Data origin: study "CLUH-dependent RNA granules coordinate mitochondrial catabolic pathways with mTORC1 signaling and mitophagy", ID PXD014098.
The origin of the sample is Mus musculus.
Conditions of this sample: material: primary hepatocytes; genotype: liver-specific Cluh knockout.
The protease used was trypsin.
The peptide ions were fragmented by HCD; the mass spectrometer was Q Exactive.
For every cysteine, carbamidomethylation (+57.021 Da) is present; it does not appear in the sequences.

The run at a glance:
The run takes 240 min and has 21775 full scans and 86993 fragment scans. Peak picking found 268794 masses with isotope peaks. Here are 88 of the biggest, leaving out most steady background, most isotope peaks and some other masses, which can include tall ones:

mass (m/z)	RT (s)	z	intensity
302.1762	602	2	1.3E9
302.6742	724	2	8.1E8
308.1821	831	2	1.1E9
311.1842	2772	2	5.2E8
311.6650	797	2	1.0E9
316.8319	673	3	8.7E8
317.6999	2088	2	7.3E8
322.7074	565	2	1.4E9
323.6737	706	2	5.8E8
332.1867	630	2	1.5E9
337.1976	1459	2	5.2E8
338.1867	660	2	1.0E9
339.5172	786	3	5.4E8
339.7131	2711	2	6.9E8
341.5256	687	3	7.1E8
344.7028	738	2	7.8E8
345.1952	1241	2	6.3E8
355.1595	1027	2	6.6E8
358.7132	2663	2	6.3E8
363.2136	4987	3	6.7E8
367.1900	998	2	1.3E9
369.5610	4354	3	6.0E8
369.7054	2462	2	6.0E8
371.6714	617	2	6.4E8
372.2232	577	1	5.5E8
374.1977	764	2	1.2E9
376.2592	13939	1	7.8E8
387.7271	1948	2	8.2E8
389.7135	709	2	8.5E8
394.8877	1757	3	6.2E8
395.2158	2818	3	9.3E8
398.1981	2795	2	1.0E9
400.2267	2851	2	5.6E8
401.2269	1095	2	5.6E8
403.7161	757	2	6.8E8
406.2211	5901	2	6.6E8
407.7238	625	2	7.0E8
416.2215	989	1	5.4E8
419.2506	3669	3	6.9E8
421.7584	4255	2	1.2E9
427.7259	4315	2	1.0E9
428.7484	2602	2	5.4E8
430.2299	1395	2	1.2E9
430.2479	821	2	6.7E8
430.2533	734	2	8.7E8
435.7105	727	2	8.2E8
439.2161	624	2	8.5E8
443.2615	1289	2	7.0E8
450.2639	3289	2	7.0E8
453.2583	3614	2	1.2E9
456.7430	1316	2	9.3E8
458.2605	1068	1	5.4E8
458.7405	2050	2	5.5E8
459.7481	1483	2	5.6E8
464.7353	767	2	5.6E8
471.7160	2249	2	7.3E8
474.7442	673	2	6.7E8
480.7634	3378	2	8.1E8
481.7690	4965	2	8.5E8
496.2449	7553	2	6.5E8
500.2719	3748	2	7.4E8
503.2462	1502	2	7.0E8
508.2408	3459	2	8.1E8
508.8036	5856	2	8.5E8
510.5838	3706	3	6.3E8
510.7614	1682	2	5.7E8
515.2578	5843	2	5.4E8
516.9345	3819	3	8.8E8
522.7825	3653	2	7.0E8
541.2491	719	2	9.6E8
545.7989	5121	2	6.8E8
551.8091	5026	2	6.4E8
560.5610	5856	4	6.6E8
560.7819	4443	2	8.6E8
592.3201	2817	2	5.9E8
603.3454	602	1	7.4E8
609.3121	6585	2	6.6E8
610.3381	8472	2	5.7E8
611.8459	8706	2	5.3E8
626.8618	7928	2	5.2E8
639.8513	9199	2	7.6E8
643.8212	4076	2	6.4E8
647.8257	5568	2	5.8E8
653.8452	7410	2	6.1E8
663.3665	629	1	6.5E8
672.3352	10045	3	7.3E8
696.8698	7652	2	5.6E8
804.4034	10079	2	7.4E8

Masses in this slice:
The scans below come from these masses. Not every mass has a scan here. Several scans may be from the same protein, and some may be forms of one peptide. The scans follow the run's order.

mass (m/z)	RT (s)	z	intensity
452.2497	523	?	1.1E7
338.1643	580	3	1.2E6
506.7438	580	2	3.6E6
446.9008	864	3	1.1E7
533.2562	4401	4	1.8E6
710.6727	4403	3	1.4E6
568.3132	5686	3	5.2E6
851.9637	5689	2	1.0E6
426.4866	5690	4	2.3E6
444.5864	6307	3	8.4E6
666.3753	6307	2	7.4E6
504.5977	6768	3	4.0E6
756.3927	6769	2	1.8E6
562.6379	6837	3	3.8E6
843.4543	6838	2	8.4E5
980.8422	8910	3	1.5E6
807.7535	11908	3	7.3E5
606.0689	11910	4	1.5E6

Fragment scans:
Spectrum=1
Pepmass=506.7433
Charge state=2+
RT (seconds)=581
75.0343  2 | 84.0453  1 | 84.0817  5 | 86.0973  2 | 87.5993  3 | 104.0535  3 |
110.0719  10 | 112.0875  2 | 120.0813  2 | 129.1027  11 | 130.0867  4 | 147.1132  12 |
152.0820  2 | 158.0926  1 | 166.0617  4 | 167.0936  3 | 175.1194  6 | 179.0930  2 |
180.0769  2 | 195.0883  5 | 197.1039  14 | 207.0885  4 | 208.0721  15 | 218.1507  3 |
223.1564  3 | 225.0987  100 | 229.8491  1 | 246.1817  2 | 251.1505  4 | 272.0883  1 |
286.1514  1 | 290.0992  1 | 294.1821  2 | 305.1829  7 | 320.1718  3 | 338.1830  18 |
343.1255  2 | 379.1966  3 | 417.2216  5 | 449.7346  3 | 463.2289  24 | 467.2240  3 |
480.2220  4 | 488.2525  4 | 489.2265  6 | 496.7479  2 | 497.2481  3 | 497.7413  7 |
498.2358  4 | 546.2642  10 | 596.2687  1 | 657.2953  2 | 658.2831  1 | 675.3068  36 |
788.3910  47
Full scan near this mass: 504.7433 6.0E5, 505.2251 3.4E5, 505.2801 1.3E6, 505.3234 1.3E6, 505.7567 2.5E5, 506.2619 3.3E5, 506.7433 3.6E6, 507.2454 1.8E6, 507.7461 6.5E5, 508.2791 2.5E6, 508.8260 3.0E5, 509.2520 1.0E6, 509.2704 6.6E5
Likeliest peptide: SHIEENQR
Probability correct: 99%
From: Regulator of microtubule dynamics protein 3 (Rmdn3, Q3UJU9)
Annotated peaks: 84.05 imm. E-18; 86.10 imm. L/I; 110.07 imm. H; 112.09 imm. R-17; 158.09 y1-17; 175.12 y1; 197.10 a2; 207.09 b2-18; 223.16 int. HI-28; 225.10 b2; 251.15 int. HI; 286.15 y2-17; 320.17 b3-18; 338.18 b3; 417.22 y3; 463.23 y7^2; 467.22 b4; 497.74 prec-18^2; 498.24 prec-17^2; 546.26 y4; 596.27 b5; 657.30 y5-18; 658.28 y5-17; 675.31 y5; 788.39 y6

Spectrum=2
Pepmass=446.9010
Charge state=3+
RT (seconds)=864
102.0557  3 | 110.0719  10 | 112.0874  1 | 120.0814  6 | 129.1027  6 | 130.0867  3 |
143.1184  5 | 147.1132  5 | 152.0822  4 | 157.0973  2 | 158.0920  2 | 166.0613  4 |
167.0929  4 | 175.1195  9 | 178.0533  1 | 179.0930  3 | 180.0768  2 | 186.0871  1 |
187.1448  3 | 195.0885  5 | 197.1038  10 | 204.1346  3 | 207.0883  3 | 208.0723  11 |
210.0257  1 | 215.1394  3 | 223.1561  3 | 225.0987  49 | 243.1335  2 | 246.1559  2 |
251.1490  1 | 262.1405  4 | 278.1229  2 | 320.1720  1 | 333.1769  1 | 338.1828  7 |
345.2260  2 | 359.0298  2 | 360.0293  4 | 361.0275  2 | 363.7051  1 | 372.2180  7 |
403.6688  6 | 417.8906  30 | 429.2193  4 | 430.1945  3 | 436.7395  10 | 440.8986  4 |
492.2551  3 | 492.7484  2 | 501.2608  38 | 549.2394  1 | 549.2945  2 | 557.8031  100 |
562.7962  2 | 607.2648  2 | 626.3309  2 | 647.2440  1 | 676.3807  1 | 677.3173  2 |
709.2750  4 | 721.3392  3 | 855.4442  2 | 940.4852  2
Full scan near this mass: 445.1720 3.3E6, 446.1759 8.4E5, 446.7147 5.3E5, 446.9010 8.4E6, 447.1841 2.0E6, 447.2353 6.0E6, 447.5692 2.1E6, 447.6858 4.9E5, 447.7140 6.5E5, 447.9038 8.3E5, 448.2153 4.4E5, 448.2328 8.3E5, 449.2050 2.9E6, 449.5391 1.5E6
Against scan 1, the neutral mass is about 326.21 Da heavier. Recurring here: that scan's b2, b3 and y1. Shifted by that mass, divided by the ion's charge: scan 1's y7^2 to 626.33 (y10^2 here).
Likeliest peptide: SHIEENQRVAR
Probability correct: 99%
From: Regulator of microtubule dynamics protein 3 (Rmdn3, Q3UJU9)
Annotated peaks: 102.06 imm. E; 110.07 imm. H; 112.09 imm. R-17; 158.09 y1-17; 175.12 y1; 197.10 a2; 207.09 b2-18; 215.14 int. IE-28; 223.16 int. HI-28; 225.10 b2; 243.13 int. IE; 246.16 y2; 251.15 int. HI; 320.17 b3-18; 338.18 b3; 345.23 y3; 363.71 y6-17^2; 372.22 y6^2; 417.89 y10^3; 436.74 y7^2; 440.90 prec-18^3; 492.26 y8-18^2; 492.75 y8-17^2; 501.26 y8^2; 549.29 y9-17^2; 557.80 y9^2; 626.33 y10^2; 855.44 y7-17

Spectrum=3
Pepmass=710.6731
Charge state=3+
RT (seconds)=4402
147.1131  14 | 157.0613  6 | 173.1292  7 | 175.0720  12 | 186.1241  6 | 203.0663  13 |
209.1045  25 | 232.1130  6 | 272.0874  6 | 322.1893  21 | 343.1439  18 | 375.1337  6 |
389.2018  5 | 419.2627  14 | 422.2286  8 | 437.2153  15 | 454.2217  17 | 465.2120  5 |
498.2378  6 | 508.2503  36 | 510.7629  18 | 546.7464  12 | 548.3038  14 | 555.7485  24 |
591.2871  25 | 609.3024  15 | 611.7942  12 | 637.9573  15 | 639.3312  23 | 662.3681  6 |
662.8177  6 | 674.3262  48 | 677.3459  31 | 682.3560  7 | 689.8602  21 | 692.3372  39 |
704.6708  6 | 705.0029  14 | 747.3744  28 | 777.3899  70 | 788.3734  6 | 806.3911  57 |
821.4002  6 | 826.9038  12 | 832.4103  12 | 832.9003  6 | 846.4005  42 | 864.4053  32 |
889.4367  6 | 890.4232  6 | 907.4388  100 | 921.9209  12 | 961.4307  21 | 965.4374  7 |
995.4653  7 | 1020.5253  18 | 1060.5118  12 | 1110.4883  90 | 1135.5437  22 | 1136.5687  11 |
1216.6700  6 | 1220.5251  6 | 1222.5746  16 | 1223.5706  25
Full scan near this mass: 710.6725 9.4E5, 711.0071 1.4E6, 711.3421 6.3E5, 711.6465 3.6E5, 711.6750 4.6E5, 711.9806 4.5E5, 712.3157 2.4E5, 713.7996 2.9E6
Likeliest peptide: LARAYSDMSDLTEEESGKK
Probability correct: 99%
From: Regulator of microtubule dynamics protein 3 (Rmdn3, Q3UJU9)
Annotated peaks: 147.11 y1; 175.07 int. SD-28; 186.12 int. GK; 203.07 int. SD; 389.20 b7^2; 419.26 y4; 454.22 y8^2; 498.24 b9^2; 510.76 y9^2; 546.75 b10-18^2; 548.30 y5; 555.75 b10^2; 611.79 y11^2; 662.37 b6; 662.82 b12^2; 677.35 y6; 704.67 prec-18^3; 705.00 prec-17^3; 777.39 b7; 788.37 y7-18; 806.39 y7; 889.44 y8-18; 890.42 b8-18; 907.44 y8; 995.47 b9; 1020.53 y9; 1110.49 b10; 1135.54 y10; 1222.57 y11; 1223.57 b11

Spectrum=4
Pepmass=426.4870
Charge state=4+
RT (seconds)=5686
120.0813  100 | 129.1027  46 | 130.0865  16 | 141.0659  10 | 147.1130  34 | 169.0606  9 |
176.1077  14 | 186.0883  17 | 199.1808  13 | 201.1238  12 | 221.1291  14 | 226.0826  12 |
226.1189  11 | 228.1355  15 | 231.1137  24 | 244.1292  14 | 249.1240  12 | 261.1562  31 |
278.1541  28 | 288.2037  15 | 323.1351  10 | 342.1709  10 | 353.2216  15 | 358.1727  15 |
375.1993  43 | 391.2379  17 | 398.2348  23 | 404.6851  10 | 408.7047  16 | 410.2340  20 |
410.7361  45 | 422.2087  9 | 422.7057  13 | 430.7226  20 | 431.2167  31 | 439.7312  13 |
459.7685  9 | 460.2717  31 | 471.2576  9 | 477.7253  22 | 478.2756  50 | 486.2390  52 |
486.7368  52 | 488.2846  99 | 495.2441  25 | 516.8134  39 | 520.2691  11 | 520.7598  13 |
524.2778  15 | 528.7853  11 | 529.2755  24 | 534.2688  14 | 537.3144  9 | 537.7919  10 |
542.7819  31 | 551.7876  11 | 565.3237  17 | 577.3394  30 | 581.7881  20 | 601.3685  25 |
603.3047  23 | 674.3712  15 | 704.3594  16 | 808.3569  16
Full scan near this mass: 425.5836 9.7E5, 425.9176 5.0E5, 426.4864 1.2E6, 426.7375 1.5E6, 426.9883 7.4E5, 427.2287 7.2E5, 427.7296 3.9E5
Likeliest peptide: QDKREGFQLLLNNK
Probability correct: 99%
From: Regulator of microtubule dynamics protein 3 (Rmdn3, Q3UJU9)
Annotated peaks: 120.08 imm. F; 129.10 y1-18; 130.09 y1-17; 147.11 y1; 226.08 b2-18; 228.14 int. LN; 244.13 y2-17; 261.16 y2; 358.17 y3-17; 375.20 y3; 422.21 b7-18^2; 422.71 b7-17^2; 431.22 b7^2; 471.26 y4-17; 486.24 b8-18^2; 486.74 b8-17^2; 488.28 y4; 495.24 b8^2; 529.28 int. DKRE; 542.78 b9-18^2; 551.79 b9^2; 601.37 y5

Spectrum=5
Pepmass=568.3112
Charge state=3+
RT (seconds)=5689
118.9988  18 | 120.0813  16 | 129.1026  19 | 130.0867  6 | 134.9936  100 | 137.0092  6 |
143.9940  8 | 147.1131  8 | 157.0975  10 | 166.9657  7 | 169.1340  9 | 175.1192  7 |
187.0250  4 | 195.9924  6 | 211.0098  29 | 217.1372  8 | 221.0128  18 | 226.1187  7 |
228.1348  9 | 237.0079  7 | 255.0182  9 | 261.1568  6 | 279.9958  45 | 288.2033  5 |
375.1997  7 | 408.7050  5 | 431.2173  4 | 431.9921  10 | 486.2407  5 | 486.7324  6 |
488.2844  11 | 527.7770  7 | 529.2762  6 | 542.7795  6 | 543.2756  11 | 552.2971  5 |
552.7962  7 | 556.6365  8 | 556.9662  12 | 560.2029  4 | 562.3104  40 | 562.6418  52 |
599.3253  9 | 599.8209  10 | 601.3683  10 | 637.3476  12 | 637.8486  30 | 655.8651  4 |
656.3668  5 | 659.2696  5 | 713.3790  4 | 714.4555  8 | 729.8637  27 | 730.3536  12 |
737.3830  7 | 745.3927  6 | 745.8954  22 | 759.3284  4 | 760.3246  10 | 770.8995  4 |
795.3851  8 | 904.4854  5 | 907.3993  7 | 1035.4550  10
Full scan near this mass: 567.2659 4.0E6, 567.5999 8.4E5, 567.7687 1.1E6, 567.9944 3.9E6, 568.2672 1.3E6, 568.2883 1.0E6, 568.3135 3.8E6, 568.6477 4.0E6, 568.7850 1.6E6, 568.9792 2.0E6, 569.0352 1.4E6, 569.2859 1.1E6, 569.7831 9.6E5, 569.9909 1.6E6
Same neutral mass as scan 4, at another charge and at about the same time. Shared peaks include scan 4's b7^2, y1, y2, y3, y4 and y5.
Likeliest peptide: QDKREGFQLLLNNK
Probability correct: 99%
From: Regulator of microtubule dynamics protein 3 (Rmdn3, Q3UJU9)
Annotated peaks: 120.08 imm. F; 129.10 y1-18; 130.09 y1-17; 147.11 y1; 261.16 y2; 375.20 y3; 431.22 b7^2; 486.24 b8-18^2; 486.73 b8-17^2; 488.28 y4; 529.28 int. DKRE; 542.78 b9-18^2; 543.28 b9-17^2; 562.31 prec-18^3; 562.64 prec-17^3; 599.33 b10-18^2; 599.82 b10-17^2; 601.37 y5; 655.87 b11-18^2; 656.37 b11-18^2+i; 713.38 b12-17^2; 714.46 y6

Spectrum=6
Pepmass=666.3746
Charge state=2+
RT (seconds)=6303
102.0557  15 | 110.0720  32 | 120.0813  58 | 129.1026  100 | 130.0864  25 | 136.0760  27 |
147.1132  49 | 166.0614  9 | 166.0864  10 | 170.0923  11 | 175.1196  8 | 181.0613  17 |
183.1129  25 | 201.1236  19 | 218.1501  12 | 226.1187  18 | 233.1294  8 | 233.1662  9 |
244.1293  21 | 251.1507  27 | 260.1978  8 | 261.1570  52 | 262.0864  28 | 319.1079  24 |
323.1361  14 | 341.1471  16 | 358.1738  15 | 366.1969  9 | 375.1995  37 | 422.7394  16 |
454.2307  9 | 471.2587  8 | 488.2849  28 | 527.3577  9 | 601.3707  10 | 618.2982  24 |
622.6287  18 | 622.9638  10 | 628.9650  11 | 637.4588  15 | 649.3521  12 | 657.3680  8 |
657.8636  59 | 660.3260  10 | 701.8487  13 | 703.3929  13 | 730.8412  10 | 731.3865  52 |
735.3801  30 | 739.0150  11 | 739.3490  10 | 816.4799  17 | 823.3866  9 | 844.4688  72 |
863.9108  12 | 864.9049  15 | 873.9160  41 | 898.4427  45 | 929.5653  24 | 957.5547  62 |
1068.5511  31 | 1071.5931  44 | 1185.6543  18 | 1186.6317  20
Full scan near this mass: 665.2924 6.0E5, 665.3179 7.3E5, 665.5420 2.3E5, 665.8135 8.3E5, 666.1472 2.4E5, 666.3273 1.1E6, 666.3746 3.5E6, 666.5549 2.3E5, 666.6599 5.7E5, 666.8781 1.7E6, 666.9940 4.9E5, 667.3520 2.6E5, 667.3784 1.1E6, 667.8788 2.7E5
Against scan 5, this peptide measures about 371.18 Da lighter. Recurring here: that scan's y1, y2, y3, y4 and y5.
Likeliest peptide: REGFQLLLNNK
Probability correct: 99%
From: Regulator of microtubule dynamics protein 3 (Rmdn3, Q3UJU9)
Annotated peaks: 102.06 imm. E; 120.08 imm. F; 129.10 y1-18; 130.09 y1-17; 147.11 y1; 244.13 y2-17; 261.16 y2; 358.17 y3-17; 366.20 b6^2; 375.20 y3; 422.74 b7^2; 471.26 y4-17; 488.28 y4; 601.37 y5; 618.30 b5; 657.37 prec-18^2; 657.86 prec-17^2; 703.39 a6; 731.39 b6; 816.48 a7; 844.47 b7; 929.57 a8; 957.55 b8; 1071.59 b9; 1185.65 b10

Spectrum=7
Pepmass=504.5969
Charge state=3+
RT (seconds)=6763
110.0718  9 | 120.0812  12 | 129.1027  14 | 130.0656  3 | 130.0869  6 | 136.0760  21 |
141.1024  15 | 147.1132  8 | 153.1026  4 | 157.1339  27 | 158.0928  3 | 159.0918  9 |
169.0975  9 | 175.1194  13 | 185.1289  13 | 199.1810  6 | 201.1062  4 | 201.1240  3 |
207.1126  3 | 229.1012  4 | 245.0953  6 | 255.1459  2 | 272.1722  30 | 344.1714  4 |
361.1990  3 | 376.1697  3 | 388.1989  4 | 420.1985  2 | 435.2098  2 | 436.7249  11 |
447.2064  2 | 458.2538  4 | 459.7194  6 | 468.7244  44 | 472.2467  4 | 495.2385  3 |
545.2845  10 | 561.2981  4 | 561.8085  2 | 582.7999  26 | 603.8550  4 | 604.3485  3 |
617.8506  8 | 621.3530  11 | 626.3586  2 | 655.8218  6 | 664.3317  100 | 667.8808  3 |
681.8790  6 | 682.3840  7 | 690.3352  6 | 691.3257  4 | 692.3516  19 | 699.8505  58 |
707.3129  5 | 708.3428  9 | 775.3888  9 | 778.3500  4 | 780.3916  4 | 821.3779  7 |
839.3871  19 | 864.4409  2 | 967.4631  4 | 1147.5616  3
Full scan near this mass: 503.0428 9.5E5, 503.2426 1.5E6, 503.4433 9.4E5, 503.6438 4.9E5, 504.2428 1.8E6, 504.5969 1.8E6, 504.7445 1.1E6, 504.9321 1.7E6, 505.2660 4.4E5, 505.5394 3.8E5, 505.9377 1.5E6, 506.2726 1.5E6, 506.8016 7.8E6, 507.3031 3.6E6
Likeliest peptide: LAYGSRQDFLWR
Probability correct: 99%
From: Regulator of microtubule dynamics protein 3 (Rmdn3, Q3UJU9)
Annotated peaks: 120.08 imm. F; 136.08 imm. Y; 157.13 a2; 158.09 y1-17; 159.09 imm. W; 175.12 y1; 185.13 b2; 344.17 y2-17; 361.20 y2; 545.28 y8-18^2; 582.80 y9^2; 621.35 y4; 655.82 y10-17^2; 664.33 y10^2; 699.85 y11^2; 864.44 y6; 1147.56 y9-17

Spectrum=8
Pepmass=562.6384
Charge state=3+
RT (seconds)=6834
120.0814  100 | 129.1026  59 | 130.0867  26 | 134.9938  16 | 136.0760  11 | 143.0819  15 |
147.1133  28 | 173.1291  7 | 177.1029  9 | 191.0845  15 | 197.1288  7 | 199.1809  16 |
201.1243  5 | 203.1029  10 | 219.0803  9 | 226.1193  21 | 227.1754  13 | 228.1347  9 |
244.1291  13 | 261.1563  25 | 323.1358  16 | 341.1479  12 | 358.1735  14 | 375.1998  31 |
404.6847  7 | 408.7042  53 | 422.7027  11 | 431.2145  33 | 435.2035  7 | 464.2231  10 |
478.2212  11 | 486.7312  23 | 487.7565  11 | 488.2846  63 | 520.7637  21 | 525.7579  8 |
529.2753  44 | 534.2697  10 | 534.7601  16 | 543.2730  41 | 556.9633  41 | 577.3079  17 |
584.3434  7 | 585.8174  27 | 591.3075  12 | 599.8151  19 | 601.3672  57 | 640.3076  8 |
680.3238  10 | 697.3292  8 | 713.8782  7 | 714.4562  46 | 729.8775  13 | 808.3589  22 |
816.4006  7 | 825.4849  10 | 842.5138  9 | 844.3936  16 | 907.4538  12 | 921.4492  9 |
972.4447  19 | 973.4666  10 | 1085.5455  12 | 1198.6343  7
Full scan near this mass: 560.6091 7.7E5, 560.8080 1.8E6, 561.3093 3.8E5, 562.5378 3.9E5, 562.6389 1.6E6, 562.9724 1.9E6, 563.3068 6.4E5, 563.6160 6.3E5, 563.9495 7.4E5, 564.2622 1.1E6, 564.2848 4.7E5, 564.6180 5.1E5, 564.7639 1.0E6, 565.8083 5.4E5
Relative to scan 5, the neutral mass is about 17.02 Da lighter. The peaks in common include that scan's y1, y2, y3, y4, y5 and y6. Shifted by that mass, divided by the ion's charge: that scan's b7^2 to 422.70.
Likeliest peptide: (pyro)-QDKREGFQLLLNNK
Probability correct: 99%
From: Regulator of microtubule dynamics protein 3 (Rmdn3, Q3UJU9)
Annotated peaks: 120.08 imm. F; 129.10 y1-18; 130.09 y1-17; 147.11 y1; 199.18 int. LL-28; 227.18 int. LL; 228.13 int. LN; 244.13 y2-17; 261.16 y2; 358.17 y3-17; 375.20 y3; 422.70 b7^2; 478.22 b8-17^2; 486.73 b8^2; 488.28 y4; 529.28 int. DKRE; 534.27 b9-18^2; 534.76 b9-17^2; 543.27 b9^2; 556.96 prec-17^3; 584.34 y5-17; 591.31 b10-17^2; 599.82 b10^2; 601.37 y5; 640.31 b5; 697.33 b6; 714.46 y6; 816.40 a7; 825.48 y7-17; 842.51 y7; 844.39 b7; 972.44 b8; 1085.55 b9; 1198.63 b10

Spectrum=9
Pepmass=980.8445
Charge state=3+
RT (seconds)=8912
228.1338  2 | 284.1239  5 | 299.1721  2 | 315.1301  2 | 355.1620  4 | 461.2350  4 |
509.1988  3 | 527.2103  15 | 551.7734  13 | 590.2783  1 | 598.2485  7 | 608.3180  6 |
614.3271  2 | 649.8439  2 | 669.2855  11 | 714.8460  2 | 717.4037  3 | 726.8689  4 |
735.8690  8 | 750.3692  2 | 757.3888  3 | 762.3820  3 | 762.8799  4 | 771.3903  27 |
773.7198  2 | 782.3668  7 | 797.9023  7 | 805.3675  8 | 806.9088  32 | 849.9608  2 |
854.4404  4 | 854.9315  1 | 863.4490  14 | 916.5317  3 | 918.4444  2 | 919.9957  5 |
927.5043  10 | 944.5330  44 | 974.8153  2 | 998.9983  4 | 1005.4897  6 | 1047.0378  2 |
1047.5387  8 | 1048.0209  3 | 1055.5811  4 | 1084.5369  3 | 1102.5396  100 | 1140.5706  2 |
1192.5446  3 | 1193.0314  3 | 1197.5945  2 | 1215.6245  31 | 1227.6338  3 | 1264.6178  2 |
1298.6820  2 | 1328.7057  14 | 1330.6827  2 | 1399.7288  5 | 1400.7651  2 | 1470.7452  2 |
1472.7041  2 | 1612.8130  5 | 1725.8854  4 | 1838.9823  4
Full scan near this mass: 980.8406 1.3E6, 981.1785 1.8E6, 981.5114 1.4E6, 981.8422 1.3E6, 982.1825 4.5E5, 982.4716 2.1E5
Likeliest peptide: QVTQFRAIPGEAGDAAILPSLSQEGQEK
Probability correct: 98%
From: Regulator of microtubule dynamics protein 3 (Rmdn3, Q3UJU9)
Annotated peaks: 228.13 b2; 284.12 int. PGE; 315.13 int. QEG; 355.16 int. PGEA; 461.24 y4; 527.21 int. PGEAGD; 551.77 y10^2; 590.28 y5; 608.32 y11^2; 614.33 b11^2; 649.84 b12^2; 726.87 b14-18^2; 735.87 b14^2; 762.38 b15-18^2; 762.88 b15-17^2; 771.39 b15^2; 797.90 b16-18^2; 805.37 y7; 806.91 b16^2; 854.44 b17-18^2; 854.93 b17-17^2; 863.45 b17^2; 916.53 a8; 918.44 y8; 920.00 b18^2; 927.50 b8-17; 944.53 b8; 999.00 y20^2; 1005.49 y9; 1047.04 y21-17^2; 1084.54 y10-18; 1102.54 y10; 1197.59 y11-18; 1215.62 y11; 1227.63 b11; 1298.68 b12; 1328.71 y12; 1399.73 y13; 1470.75 b14; 1612.81 b16; 1725.89 b17; 1838.98 b18

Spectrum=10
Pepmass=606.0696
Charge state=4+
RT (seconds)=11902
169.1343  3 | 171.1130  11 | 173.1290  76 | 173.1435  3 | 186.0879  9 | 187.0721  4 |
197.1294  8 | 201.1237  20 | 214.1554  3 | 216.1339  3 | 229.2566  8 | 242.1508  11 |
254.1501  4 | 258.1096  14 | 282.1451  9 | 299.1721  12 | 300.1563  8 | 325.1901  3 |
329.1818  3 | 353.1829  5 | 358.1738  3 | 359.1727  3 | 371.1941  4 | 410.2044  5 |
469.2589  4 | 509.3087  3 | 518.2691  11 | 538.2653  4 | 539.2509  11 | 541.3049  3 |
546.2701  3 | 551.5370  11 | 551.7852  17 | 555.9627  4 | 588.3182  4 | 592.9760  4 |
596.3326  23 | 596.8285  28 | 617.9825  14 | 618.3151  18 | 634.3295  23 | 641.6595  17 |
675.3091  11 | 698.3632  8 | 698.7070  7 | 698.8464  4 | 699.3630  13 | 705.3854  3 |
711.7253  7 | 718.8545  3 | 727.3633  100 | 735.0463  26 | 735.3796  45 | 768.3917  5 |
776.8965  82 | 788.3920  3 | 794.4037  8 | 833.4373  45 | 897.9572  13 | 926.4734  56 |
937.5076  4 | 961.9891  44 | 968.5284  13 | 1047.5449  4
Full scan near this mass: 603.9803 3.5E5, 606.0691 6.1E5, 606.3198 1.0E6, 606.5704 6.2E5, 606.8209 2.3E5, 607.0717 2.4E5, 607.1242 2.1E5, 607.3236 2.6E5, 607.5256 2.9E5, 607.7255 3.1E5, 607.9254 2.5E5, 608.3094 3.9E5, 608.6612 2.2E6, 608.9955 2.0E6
Compared with scan 1, the neutral mass is about 1408.78 Da heavier. The peaks in common include scan 1's y4, y5 and y6.
Likeliest peptide: SLQGLAGEIVGEVRSHIEENQR
Probability correct: 99%
From: Regulator of microtubule dynamics protein 3 (Rmdn3, Q3UJU9)
Annotated peaks: 171.11 int. GL; 173.13 a2; 186.09 int. QG; 187.07 int. GE; 201.12 b2; 214.16 int. LQ-28; 242.15 int. LQ; 258.11 int. AGE; 282.15 int. GEI-18; 299.17 int. LQG; 300.16 int. GEI; 329.18 b3; 371.19 int. LAGE; 518.27 y13^3; 546.27 y4; 555.96 y14^3; 617.98 y16^3; 618.32 y16^3+i; 634.33 y10^2; 641.66 y17^3; 675.31 y5; 698.36 y19^3; 698.85 y11^2; 705.39 b14^2; 718.85 y12-17^2; 727.36 y12^2; 768.39 y13-17^2; 776.90 y13^2; 788.39 y6; 833.44 y14^2; 897.96 y15^2; 926.47 y16^2; 961.99 y17^2; 968.53 b10

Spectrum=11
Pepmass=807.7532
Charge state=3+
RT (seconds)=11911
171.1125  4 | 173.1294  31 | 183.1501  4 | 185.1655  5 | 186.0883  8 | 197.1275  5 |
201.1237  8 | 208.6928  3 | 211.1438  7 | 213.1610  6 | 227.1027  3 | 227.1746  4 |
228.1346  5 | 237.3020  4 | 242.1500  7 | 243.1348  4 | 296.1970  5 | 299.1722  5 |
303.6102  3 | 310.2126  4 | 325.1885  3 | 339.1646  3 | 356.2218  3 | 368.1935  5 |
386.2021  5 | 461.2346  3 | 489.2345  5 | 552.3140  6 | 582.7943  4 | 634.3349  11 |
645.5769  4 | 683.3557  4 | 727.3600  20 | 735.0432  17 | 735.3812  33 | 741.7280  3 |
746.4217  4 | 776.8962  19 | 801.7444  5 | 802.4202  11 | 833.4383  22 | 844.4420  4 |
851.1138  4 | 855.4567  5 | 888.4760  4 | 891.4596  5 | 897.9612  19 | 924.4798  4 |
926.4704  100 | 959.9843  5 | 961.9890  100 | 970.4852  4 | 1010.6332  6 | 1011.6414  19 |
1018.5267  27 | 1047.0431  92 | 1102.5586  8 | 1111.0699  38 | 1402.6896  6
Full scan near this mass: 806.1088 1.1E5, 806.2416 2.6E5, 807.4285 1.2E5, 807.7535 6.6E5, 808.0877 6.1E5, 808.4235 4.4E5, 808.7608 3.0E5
Same neutral mass as scan 10, in a different charge state and at about the same time. Shared peaks include scan 10's b2, y10^2, y12^2, y13^2, y14^2, y15^2, y16^2 and y17^2.
Likeliest peptide: SLQGLAGEIVGEVRSHIEENQR
Probability correct: 90%
From: Regulator of microtubule dynamics protein 3 (Rmdn3, Q3UJU9)
Annotated peaks: 171.11 int. GL; 173.13 a2; 185.17 int. IV-28; 186.09 int. QG; 201.12 b2; 213.16 int. IV; 242.15 int. LQ; 243.13 int. EI; 299.17 int. LQG; 368.19 b4-18; 386.20 b4; 552.31 b6-18; 634.33 y10^2; 727.36 y12^2; 776.90 y13^2; 801.74 prec-18^3; 833.44 y14^2; 897.96 y15^2; 926.47 y16^2; 961.99 y17^2; 1018.53 y18^2; 1047.04 y19^2; 1102.56 y20-17^2; 1111.07 y20^2

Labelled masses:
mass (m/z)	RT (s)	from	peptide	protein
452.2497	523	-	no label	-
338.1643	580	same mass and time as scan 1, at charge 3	SHIEENQR	Rmdn3
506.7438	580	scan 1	SHIEENQR	Rmdn3
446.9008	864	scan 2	SHIEENQRVAR	Rmdn3
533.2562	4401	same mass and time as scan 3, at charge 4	LARAYSDMSDLTEEESGKK	Rmdn3
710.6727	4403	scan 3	LARAYSDMSDLTEEESGKK	Rmdn3
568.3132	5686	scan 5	QDKREGFQLLLNNK	Rmdn3
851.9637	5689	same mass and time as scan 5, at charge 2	QDKREGFQLLLNNK	Rmdn3
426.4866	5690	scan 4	QDKREGFQLLLNNK	Rmdn3
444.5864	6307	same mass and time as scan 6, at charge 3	REGFQLLLNNK	Rmdn3
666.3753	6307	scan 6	REGFQLLLNNK	Rmdn3
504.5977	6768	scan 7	LAYGSRQDFLWR	Rmdn3
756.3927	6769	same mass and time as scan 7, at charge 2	LAYGSRQDFLWR	Rmdn3
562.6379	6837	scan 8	(pyro)-QDKREGFQLLLNNK	Rmdn3
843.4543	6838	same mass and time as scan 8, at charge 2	(pyro)-QDKREGFQLLLNNK	Rmdn3
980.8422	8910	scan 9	QVTQFRAIPGEAGDAAILPSLSQEGQEK	Rmdn3
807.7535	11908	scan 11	SLQGLAGEIVGEVRSHIEENQR	Rmdn3
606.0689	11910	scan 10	SLQGLAGEIVGEVRSHIEENQR	Rmdn3

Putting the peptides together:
- Scans 1, 2, 3, 4, 5, 6, 7, 8, 9, 10 and 11: 8 peptides of Regulator of microtubule dynamics protein 3 (Rmdn3, Q3UJU9). These scans cover residues 62-89, 114-138 and 255-299 of its 470 residues.